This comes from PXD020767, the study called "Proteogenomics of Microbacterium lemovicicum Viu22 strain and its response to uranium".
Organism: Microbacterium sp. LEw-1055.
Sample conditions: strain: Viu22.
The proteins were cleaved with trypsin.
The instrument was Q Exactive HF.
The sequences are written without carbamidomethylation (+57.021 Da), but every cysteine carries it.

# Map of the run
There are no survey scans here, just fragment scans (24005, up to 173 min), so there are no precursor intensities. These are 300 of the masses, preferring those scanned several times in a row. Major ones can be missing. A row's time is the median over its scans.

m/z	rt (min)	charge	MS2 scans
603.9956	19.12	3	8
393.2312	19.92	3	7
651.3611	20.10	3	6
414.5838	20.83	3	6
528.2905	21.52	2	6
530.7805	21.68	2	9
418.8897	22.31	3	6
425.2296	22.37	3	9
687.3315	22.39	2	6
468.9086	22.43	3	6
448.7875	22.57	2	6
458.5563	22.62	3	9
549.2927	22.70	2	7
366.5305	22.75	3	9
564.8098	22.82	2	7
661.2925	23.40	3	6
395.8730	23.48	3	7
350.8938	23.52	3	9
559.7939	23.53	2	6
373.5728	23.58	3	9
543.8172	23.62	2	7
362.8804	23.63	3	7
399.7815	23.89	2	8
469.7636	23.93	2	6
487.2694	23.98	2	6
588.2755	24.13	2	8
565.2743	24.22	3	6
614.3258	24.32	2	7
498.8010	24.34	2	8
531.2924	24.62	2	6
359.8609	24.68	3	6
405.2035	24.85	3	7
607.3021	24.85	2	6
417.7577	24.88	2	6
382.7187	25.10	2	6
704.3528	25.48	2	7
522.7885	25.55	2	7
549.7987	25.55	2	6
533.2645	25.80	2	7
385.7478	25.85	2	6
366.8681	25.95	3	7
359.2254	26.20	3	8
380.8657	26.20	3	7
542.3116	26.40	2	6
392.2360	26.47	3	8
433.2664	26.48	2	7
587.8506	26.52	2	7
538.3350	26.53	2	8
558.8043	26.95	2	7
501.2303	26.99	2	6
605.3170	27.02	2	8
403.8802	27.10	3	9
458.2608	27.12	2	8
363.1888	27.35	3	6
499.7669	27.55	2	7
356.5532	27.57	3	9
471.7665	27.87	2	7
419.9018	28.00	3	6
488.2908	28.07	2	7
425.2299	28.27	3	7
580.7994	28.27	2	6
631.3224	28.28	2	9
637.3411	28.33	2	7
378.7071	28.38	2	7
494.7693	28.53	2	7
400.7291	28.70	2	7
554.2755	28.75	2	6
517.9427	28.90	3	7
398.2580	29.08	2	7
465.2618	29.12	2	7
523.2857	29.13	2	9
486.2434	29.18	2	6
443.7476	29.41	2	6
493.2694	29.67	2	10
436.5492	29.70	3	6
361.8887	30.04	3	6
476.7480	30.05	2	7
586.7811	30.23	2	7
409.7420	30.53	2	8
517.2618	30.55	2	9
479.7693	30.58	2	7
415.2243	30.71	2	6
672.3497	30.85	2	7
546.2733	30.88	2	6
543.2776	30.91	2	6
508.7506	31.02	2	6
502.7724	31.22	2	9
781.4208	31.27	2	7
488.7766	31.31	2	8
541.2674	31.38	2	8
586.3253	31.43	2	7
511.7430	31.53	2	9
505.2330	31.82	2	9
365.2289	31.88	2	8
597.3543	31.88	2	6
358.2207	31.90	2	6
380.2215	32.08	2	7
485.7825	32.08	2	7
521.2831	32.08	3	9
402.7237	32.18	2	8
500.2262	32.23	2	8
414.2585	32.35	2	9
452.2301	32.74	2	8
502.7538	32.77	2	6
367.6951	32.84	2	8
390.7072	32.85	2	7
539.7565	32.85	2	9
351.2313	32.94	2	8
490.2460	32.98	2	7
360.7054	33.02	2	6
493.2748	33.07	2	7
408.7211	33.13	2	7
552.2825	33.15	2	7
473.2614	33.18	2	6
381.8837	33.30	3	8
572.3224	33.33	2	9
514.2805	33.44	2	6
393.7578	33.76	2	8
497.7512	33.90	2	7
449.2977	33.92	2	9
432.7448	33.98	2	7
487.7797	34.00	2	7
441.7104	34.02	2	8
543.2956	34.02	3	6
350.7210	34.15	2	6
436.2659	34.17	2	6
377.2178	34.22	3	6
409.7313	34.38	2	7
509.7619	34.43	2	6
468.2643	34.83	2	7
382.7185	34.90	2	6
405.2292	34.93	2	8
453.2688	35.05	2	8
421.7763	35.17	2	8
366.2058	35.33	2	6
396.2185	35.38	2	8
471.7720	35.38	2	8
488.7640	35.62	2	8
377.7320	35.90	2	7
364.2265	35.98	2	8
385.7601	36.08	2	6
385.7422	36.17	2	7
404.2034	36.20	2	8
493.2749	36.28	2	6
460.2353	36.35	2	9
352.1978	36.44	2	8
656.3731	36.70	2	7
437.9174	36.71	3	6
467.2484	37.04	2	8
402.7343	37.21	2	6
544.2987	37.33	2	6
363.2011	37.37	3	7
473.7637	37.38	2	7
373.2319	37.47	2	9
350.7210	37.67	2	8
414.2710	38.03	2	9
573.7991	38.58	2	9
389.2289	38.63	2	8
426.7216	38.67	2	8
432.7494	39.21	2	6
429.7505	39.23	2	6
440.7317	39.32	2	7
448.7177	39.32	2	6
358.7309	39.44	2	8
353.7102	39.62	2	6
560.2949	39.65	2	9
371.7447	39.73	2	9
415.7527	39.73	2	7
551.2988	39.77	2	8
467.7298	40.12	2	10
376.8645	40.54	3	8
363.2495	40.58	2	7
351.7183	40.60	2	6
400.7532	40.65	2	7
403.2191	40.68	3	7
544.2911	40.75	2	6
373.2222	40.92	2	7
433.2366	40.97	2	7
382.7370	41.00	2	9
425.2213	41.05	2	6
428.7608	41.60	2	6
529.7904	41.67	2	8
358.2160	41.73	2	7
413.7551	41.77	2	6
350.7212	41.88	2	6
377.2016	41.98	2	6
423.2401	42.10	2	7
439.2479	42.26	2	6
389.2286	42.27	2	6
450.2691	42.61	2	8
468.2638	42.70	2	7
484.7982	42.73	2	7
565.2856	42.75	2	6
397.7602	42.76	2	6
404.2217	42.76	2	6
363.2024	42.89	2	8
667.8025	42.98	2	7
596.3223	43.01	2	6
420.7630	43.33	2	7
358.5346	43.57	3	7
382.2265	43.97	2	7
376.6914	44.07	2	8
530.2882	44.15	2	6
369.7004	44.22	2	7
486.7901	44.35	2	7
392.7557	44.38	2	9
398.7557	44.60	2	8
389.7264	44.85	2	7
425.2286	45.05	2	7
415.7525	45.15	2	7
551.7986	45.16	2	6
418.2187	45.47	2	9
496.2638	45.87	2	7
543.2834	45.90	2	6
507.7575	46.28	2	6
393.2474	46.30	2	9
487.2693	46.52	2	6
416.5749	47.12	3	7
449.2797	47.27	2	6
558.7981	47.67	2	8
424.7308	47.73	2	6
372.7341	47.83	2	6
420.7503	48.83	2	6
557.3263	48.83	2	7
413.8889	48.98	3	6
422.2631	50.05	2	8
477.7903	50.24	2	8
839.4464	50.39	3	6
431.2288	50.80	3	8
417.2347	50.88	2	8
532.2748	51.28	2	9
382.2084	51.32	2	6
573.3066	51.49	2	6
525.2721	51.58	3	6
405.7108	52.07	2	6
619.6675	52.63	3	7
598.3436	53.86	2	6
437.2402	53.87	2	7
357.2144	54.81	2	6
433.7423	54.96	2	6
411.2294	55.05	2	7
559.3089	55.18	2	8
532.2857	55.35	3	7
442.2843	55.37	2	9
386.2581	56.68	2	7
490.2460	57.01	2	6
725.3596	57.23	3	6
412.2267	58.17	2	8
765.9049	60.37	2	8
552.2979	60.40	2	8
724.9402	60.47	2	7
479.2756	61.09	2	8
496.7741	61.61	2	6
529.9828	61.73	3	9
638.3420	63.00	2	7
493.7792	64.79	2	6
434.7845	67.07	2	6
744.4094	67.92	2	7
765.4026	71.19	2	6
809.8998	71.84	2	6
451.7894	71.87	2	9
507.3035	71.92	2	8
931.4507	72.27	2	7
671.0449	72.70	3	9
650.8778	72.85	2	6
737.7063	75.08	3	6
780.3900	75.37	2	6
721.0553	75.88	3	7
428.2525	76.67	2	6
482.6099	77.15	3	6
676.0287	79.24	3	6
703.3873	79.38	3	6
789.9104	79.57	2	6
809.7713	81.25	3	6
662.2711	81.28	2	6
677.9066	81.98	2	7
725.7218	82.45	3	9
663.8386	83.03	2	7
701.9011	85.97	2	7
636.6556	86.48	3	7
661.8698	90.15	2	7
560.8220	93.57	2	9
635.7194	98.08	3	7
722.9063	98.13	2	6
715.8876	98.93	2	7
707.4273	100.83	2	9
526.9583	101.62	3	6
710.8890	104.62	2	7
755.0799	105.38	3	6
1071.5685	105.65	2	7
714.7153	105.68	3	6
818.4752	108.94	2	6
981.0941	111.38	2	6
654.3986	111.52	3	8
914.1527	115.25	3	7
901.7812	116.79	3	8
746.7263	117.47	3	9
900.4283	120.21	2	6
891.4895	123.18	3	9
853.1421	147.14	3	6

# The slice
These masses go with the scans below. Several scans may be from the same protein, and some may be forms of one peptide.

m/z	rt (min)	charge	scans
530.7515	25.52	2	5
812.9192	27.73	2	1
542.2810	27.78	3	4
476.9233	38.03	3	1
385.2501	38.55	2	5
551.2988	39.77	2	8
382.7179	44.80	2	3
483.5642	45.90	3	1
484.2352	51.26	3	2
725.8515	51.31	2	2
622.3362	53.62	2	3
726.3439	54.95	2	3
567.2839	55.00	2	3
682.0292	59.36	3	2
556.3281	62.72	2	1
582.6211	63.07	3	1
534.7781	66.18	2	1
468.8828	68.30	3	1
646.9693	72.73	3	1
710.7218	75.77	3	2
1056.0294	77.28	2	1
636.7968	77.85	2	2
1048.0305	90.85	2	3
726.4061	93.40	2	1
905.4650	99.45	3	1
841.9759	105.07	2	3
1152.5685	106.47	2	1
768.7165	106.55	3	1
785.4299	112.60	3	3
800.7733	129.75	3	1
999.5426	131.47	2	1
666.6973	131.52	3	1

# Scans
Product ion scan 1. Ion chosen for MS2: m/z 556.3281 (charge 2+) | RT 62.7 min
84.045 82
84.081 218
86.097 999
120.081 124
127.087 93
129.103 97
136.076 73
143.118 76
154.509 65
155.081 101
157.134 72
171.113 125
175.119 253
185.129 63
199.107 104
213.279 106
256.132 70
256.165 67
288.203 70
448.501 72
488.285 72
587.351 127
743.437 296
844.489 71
Assignments:
175.119 y1
288.203 y2
488.285 y4
587.351 y5
743.437 y7
844.489 y8
171.113 b2
143.118 a2
127.087 int(GP-CO)
155.081 int(GP)
199.107 int(PT)
256.132 int(GPT)
256.165 int(GVV)
84.045 immonium E-H2O
86.097 immonium L/I
Peptide matches:
  IGPTGVVAELR | 0.99

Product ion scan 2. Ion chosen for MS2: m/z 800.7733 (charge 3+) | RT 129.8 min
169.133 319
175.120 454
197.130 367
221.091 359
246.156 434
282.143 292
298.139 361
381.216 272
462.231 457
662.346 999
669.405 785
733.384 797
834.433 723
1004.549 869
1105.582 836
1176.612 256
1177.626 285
Assignments:
175.120 y1
246.156 y2
462.231 y4
662.346 y6
733.384 y7
834.433 y8
1004.549 y10
1105.582 y11
1176.612 y12
298.139 b3-H2O
1177.626 y12 13C
Peptide matches:
  VSEPTTVVQALVATGLTASLSEAR | 0.90

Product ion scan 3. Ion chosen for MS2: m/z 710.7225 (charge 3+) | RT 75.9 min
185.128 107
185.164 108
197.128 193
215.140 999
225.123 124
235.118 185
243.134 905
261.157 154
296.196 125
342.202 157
Assignments:
261.157 y3
243.134 b2
342.202 b3
225.123 b2-H2O
215.140 a2
185.128 int(LA)
235.118 int(PH)
Peptide matches:
  ELVIPPHLAYGPAGGHFLGGK | 0.60
  other | 0.40
Protein: Peptidyl-prolyl cis-trans isomerase (DC432_01980, A0A147F800, Microbacterium testaceum), if the peptide is right

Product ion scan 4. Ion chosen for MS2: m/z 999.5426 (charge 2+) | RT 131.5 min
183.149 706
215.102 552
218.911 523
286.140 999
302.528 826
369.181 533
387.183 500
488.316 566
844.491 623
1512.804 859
Assignments:
488.316 y4
844.491 y8
1512.804 y14
215.102 b2
286.140 b3
387.183 int(DAVT)
Peptide matches:
  VDAVTPIEETVGALDTLVR | 0.90

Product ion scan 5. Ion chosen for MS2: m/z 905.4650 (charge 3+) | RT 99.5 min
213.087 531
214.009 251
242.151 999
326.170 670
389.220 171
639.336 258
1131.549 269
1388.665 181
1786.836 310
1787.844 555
Assignments:
639.336 y5
1131.549 y9
242.151 b2
389.220 b3
213.087 int(PD)
326.170 int(PDL)
Peptide matches:
  IQFTPDLLPSDVTGVTIYDQQAHR | 0.60
  other | 0.40

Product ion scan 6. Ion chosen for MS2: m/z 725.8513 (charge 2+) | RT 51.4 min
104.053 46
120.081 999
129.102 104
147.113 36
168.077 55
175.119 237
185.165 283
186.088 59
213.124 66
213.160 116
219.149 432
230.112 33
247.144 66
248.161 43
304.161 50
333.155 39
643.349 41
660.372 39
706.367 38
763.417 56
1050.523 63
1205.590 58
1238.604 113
Assignments:
175.119 y1
304.161 y2
660.372 y5
186.088 b2
333.155 b3
643.349 y5-NH3
168.077 b2-H2O
120.081 immonium F
Peptide matches:
  QGFLDDDSLRER | 0.90

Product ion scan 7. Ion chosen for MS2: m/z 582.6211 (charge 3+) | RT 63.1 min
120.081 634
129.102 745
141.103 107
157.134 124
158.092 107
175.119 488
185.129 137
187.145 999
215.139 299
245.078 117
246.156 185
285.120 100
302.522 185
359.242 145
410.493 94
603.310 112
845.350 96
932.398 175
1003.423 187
Assignments:
175.119 y1
246.156 y2
845.350 y7
932.398 y8
1003.423 y9
215.139 b2
158.092 y1-NH3
187.145 a2
157.134 int(IA-CO)
185.129 int(IA)
245.078 int(DE)
Peptide matches:
  TLLSNTIASSMDEHAR | 0.90
Protein: tRNA N6-adenosine threonylcarbamoyltransferase (tsaD, A0A4Y4B9K2, Microbacterium maritypicum)

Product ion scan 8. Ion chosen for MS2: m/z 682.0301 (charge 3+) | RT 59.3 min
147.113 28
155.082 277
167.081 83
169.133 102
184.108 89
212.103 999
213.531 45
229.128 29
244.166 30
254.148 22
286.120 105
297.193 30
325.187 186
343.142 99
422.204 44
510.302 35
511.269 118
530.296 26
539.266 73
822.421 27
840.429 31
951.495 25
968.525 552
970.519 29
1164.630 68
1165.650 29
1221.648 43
Assignments:
147.113 y1
530.296 y6
968.525 y11
1164.630 y13
1221.648 y14
951.495 y11-NH3
254.148 int(GVP)
286.120 int(PGM)
325.187 int(PNI)
343.142 int(PGMG)
539.266 int(PGMGPV)
Peptide matches:
  GGVPNIPGMGPVPGAGRPGASAK | 0.60
  other | 0.40

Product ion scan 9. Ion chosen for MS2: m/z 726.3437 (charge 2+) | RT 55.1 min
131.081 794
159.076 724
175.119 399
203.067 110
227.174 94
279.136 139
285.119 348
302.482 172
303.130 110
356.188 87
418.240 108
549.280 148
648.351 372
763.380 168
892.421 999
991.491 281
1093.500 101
Assignments:
175.119 y1
418.240 y4
549.280 y5
648.351 y6
763.380 y7
892.421 y8
991.491 y9
159.076 b2
303.130 b4
285.119 b4-H2O
131.081 a2
Peptide matches:
  SASGGTVEDVMAATR | 0.99

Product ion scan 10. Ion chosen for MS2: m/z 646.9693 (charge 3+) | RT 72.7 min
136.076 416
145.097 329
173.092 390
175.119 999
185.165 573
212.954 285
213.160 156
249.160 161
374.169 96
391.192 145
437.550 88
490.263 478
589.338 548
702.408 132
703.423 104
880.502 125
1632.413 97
Assignments:
175.119 y1
391.192 y3
490.263 y4
589.338 y5
702.408 y6
173.092 b2
374.169 y3-NH3
145.097 a2
185.165 int(LV-CO)
213.160 int(LV)
Peptide matches:
  TAEDVGSTTEDMLVVSER | 0.90

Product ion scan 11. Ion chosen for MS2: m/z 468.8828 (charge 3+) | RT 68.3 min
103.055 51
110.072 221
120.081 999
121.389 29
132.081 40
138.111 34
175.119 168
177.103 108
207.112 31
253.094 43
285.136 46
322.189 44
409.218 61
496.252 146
Assignments:
175.119 y1
322.189 y2
409.218 y3
496.252 y4
177.103 a2
253.094 int(HD)
285.136 int(FH)
110.072 immonium H
120.081 immonium F
Peptide matches:
  GFFHDGTFSSFR | 0.90

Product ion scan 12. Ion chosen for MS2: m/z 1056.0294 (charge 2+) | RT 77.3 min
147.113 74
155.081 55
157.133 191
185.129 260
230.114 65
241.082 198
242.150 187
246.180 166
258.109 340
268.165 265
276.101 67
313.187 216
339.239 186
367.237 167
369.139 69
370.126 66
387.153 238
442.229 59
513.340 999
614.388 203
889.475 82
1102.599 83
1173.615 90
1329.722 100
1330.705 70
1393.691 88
Assignments:
147.113 y1
246.180 y2
513.340 y5
614.388 y6
889.475 y8
1102.599 y10
1173.615 y11
1393.691 y13
185.129 b2
313.187 b3
442.229 b4
1329.722 y13-CH4SO
157.133 a2
155.081 int(PG)
230.114 int(QT)
242.150 int(LQ)
258.109 int(QE)
268.165 int(PGL)
276.101 int(M[Oxidation]Q)
369.139 int(QEE-H2O)
387.153 int(QEE)
Peptide matches:
  ALQEEFGYANVM[Oxidation]QTPGLVK | 0.99

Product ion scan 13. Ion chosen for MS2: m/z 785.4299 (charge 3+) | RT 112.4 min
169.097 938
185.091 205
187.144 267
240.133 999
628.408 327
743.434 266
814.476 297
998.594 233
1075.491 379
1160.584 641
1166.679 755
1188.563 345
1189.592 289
Assignments:
628.408 y6
743.434 y7
814.476 y8
998.594 y10
1166.679 y12
1075.491 b11
169.097 int(PA)
240.133 int(PAA)
Peptide matches:
  TESVRDAATSGIPAALADLGALVR | 0.90

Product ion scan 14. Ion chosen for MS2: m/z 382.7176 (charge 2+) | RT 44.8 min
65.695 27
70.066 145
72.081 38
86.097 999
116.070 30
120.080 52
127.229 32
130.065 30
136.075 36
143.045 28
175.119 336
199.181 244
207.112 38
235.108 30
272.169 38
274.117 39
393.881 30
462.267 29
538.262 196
Assignments: -
Peptide matches: unassigned

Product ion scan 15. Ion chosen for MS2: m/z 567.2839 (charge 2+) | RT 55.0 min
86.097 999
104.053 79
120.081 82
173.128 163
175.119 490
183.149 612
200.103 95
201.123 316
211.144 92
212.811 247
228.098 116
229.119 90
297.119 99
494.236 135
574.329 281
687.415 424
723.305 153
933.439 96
Assignments:
175.119 y1
494.236 y4
723.305 y6
933.439 y8
201.123 b2
173.128 a2
183.149 int(PL-CO)
211.144 int(PL)
86.097 immonium L/I
120.081 immonium F
Peptide matches:
  LSPLNDGFDR | 0.90
Protein: Alpha-1,4-glucan:maltose-1-phosphate maltosyltransferase (glgE, A0A147FC18, Microbacterium testaceum)

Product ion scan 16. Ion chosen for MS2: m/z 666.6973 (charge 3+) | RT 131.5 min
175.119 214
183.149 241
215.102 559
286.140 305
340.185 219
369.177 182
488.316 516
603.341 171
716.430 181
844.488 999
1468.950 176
The same neutral mass as scan 4, at another charge and at about the same time. The peaks in common include scan 4's b2, b3, y4 and y8.
Assignments:
175.119 y1
488.316 y4
603.341 y5
716.430 y6
844.488 y8
215.102 b2
286.140 b3
340.185 int(PIE)
Peptide matches:
  VDAVTPIEETVGALDTLVR | 0.90

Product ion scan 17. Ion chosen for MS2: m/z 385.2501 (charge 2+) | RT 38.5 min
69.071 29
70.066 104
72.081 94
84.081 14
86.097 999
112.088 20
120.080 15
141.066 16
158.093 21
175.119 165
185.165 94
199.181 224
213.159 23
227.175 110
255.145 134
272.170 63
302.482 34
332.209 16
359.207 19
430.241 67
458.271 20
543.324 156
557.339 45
Assignments:
175.119 y1
272.170 y2
359.207 y3
430.241 y4
543.324 y5
227.175 b2
158.093 y1-NH3
255.145 y2-NH3
199.181 a2
70.066 immonium P
86.097 immonium L/I
112.088 immonium R-NH3
Peptide matches:
  ILLASPR | 0.95
  LLLASPR | 0.05
The sequence fits with Ile and with Leu.
Protein: Probable DNA ligase (lig, A0AAD3X3A1, Microbacterium maritypicum)

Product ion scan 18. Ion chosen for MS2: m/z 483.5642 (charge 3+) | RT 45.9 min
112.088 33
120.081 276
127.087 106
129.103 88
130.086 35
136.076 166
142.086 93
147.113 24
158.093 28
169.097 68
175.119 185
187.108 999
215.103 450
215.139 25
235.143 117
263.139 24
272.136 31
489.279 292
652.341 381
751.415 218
Assignments: -
Peptide matches: no peptide assigned

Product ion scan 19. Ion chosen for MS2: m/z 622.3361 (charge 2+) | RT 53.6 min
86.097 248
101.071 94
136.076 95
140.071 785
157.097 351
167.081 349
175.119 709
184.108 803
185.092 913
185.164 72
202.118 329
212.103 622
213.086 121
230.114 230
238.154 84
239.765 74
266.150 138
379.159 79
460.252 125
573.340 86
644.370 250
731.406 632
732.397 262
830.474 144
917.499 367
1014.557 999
Assignments:
175.119 y1
460.252 y4
573.340 y5
644.370 y6
731.406 y7
830.474 y8
917.499 y9
1014.557 y10
230.114 b2
212.103 b2-H2O
213.086 b2-NH3
101.071 a1
202.118 a2
157.097 int(PS-CO)
167.081 int(PS-H2O)
185.092 int(PS)
86.097 immonium L/I
Peptide matches:
  QTPSVSAIVADR | 0.99
Protein: Ketoacyl-ACP synthase III (NMQ05_08235, A0ACD4BAV6, Microbacterium maritypicum)

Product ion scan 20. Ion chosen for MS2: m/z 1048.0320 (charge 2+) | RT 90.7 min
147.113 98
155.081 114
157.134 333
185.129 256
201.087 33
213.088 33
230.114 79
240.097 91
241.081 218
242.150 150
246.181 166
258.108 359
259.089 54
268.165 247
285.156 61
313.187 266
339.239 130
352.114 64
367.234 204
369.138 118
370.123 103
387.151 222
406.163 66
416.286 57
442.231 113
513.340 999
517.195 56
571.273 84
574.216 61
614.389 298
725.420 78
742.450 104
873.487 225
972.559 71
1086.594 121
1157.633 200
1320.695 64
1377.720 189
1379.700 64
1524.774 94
Compared with scan 12, the neutral mass is about 15.99 Da lighter. Shared peaks include that scan's b2, b3, b4, y1, y2, y5 and y6. Shifted by that mass: scan 12's y8 to 873.487, y10 to 1086.594, y11 to 1157.633, y13 to 1377.720.
Assignments:
147.113 y1
246.181 y2
416.286 y4
513.340 y5
614.389 y6
742.450 y7
873.487 y8
972.559 y9
1086.594 y10
1157.633 y11
1320.695 y12
1377.720 y13
1524.774 y14
185.129 b2
313.187 b3
442.231 b4
571.273 b5
725.420 y7-NH3
157.134 a2
155.081 int(PG)
230.114 int(QT)
240.097 int(QE-H2O)
242.150 int(LQ)
258.108 int(QE)
268.165 int(PGL)
285.156 int(ANV)
367.234 int(PGLV)
369.138 int(QEE-H2O)
387.151 int(QEE)
406.163 int(EEF)
Peptide matches:
  ALQEEFGYANVMQTPGLVK | 0.99

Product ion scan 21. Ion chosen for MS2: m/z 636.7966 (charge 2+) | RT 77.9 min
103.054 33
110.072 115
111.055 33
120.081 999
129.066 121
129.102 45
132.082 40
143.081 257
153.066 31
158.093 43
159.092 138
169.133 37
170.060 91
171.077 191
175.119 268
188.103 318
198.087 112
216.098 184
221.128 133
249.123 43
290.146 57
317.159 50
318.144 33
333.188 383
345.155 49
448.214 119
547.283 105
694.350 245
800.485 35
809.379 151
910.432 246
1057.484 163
Assignments:
175.119 y1
333.188 y3
448.214 y4
547.283 y5
694.350 y6
809.379 y7
910.432 y8
216.098 b2
158.093 y1-NH3
198.087 b2-H2O
345.155 b3-H2O
188.103 a2
221.128 int(TF-CO)
249.123 int(TF)
120.081 immonium F
Peptide matches:
  NTFTDFVDSAR | 0.99

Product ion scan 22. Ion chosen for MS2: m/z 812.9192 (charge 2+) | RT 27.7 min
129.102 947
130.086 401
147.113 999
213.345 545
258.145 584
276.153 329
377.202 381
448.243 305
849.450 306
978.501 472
Assignments:
147.113 y1
276.153 y2
377.202 y3
448.243 y4
849.450 b7
978.501 b8
129.102 y1-H2O
130.086 y1-NH3
258.145 y2-H2O
Peptide matches:
  EHRVDVLEAQATEK | 0.90

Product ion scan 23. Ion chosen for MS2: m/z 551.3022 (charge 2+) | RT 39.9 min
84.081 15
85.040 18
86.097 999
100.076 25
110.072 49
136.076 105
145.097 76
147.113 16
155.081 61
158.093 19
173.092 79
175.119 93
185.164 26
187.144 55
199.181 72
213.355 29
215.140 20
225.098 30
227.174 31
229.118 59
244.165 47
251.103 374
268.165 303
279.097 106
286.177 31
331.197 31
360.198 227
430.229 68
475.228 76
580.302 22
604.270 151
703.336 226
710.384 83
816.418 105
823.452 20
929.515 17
Assignments:
175.119 y1
360.198 y3
475.228 y4
604.270 y5
703.336 y6
816.418 y7
929.515 y8
173.092 b2
286.177 b3
158.093 y1-NH3
155.081 b2-H2O
268.165 b3-H2O
145.097 a2
187.144 int(TL-CO)
199.181 int(LL-CO)
215.140 int(TL)
227.174 int(LL)
229.118 int(VE)
86.097 immonium L/I
Peptide matches:
  ATLLVEDGQR | 0.90

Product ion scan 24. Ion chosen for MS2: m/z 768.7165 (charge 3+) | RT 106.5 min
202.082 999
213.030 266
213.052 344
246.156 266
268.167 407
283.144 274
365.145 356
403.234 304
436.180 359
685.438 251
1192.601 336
Assignments:
246.156 y2
685.438 y6
1192.601 y10
202.082 b2
365.145 b3
436.180 b4
268.167 int(AVP)
Peptide matches:
  SNYAVPGLYFYDNDVVQIAR | 0.90

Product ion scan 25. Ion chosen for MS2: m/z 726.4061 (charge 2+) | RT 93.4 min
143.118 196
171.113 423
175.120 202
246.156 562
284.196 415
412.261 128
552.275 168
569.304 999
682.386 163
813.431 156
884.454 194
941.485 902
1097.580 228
Assignments:
175.120 y1
246.156 y2
569.304 y5
682.386 y6
813.431 y7
884.454 y8
941.485 y9
1097.580 y11
171.113 b2
284.196 b3
412.261 b5
552.275 y5-NH3
143.118 a2
Peptide matches:
  GLLAGVGAMLPPEAR | 0.99

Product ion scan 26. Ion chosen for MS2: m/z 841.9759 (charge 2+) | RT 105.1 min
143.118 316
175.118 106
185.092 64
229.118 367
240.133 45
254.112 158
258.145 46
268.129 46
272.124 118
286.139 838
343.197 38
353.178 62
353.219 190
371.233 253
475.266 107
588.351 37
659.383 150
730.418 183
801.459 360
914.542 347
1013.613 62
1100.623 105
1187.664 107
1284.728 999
Assignments:
175.118 y1
475.266 y4
588.351 y5
659.383 y6
730.418 y7
801.459 y8
914.542 y9
1013.613 y10
1100.623 y11
1187.664 y12
1284.728 y13
229.118 b2
286.139 b3
268.129 b3-H2O
258.145 a3
185.092 int(PS)
254.112 int(PSS-H2O)
272.124 int(PSS)
343.197 int(LTQ)
Peptide matches:
  LDGIPSSVLAAALTQAR | 0.99

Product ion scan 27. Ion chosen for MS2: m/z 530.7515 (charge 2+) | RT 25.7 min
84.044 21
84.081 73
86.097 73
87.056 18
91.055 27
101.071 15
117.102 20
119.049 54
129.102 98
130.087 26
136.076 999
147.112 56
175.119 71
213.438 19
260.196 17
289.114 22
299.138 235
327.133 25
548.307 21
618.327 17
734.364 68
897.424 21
Assignments:
147.112 y1
260.196 y2
548.307 y5
734.364 y7
897.424 y8
327.133 b2
129.102 y1-H2O
130.087 y1-NH3
299.138 a2
289.114 int(SSN)
84.081 immonium K-NH3
86.097 immonium L/I
87.056 immonium N
136.076 immonium Y
Peptide matches:
  YYADSSNLK | 0.99
Protein: Peptide ABC transporter substrate-binding protein (MTE01_19260, A0A4Y3QLL3, Microbacterium testaceum)

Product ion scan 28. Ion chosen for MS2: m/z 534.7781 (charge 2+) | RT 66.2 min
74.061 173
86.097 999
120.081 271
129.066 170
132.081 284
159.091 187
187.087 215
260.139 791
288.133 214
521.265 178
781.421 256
Assignments:
521.265 y5
781.421 y7
288.133 b2
74.061 a1
260.139 a2
86.097 immonium L/I
120.081 immonium F
159.091 immonium W
Peptide matches:
  TWFITGTSR | 0.90

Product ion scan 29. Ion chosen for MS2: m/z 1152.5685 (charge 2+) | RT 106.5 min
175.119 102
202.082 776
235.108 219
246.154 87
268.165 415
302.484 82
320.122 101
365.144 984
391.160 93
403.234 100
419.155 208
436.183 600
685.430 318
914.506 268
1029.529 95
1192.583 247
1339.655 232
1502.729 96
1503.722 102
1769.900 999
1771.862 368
Same neutral mass as scan 24, in a different charge state and at about the same time. Recurring here: that scan's b2, b3, b4, y2, y6 and y10.
Assignments:
175.119 y1
246.154 y2
685.430 y6
914.506 y8
1029.529 y9
1192.583 y10
1339.655 y11
1502.729 y12
1769.900 y15
202.082 b2
365.144 b3
436.183 b4
419.155 b4-NH3
235.108 int(YA)
268.165 int(AVP)
1503.722 y12 13C
Peptide matches:
  SNYAVPGLYFYDNDVVQIAR | 0.99

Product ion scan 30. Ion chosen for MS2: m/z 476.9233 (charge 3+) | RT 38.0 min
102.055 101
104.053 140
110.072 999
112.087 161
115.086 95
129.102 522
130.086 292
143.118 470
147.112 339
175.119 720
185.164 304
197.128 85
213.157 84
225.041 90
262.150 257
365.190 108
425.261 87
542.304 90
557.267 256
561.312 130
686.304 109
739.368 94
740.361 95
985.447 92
Assignments:
175.119 y1
557.267 b5
686.304 b6
985.447 b9
542.304 y4-NH3
143.118 a2
102.055 immonium E
112.087 immonium R-NH3
Peptide matches:
  GLRDDEIADLRR | 0.90

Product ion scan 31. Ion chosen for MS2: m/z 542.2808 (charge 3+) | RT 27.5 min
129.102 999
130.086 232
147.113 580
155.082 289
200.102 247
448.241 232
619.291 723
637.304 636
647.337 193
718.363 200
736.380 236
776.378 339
Assignments:
147.113 y1
448.241 y4
647.337 y6
776.378 y7
637.304 b5
736.380 b6
129.102 y1-H2O
130.086 y1-NH3
619.291 b5-H2O
718.363 b6-H2O
200.102 int(AQ)
Peptide matches:
  EHRVDVLEAQATEK | 0.90

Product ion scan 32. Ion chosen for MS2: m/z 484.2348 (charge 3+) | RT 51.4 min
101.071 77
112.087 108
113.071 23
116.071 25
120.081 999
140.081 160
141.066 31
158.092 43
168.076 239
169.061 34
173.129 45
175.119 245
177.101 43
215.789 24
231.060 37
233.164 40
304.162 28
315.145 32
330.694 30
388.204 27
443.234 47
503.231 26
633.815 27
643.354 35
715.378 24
Assignments:
175.119 y1
304.162 y2
330.694 y5++
388.204 y6++
503.231 y8++
443.234 y3-NH3
643.354 y5-NH3
168.076 b2-H2O
169.061 b2-NH3
315.145 b3-H2O
101.071 a1
158.092 a2
231.060 int(DD)
112.087 immonium R-NH3
120.081 immonium F
Peptide matches:
  QGFLDDDSLRER | 0.90

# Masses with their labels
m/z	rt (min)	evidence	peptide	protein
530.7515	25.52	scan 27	YYADSSNLK	Peptide ABC transporter substrate-binding protein (A0A4Y3QLL3)
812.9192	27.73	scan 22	EHRVDVLEAQATEK	-
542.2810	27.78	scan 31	EHRVDVLEAQATEK	-
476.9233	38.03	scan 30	GLRDDEIADLRR	-
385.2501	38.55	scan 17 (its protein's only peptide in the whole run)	ILLASPR	lig (rests on one peptide)
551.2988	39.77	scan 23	ATLLVEDGQR	-
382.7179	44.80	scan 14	unassigned	-
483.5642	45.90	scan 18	unassigned	-
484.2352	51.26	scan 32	QGFLDDDSLRER	-
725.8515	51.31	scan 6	QGFLDDDSLRER	-
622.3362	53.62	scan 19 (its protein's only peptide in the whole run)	QTPSVSAIVADR	Ketoacyl-ACP synthase III (A0ACD4BAV6) (rests on one peptide)
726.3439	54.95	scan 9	SASGGTVEDVMAATR	-
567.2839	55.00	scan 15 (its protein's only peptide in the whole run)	LSPLNDGFDR	glgE (rests on one peptide)
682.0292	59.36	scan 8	GGVPNIPGMGPVPGAGRPGASAK (uncertain)	-
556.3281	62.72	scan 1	IGPTGVVAELR	-
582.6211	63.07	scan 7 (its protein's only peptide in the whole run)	TLLSNTIASSMDEHAR	tsaD (rests on one peptide)
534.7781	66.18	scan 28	TWFITGTSR	-
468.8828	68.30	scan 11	GFFHDGTFSSFR	-
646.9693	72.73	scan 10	TAEDVGSTTEDMLVVSER	-
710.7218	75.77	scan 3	ELVIPPHLAYGPAGGHFLGGK (uncertain)	Peptidyl-prolyl cis-trans isomerase (A0A147F800), if the peptide is right
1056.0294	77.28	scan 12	ALQEEFGYANVM[Oxidation]QTPGLVK	-
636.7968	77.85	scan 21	NTFTDFVDSAR	-
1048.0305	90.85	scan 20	ALQEEFGYANVMQTPGLVK	-
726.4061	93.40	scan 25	GLLAGVGAMLPPEAR	-
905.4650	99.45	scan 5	IQFTPDLLPSDVTGVTIYDQQAHR (uncertain)	-
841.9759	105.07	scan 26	LDGIPSSVLAAALTQAR	-
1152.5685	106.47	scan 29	SNYAVPGLYFYDNDVVQIAR	-
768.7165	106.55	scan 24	SNYAVPGLYFYDNDVVQIAR	-
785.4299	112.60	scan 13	TESVRDAATSGIPAALADLGALVR	-
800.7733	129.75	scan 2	VSEPTTVVQALVATGLTASLSEAR	-
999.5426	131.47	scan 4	VDAVTPIEETVGALDTLVR	-
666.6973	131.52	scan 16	VDAVTPIEETVGALDTLVR	-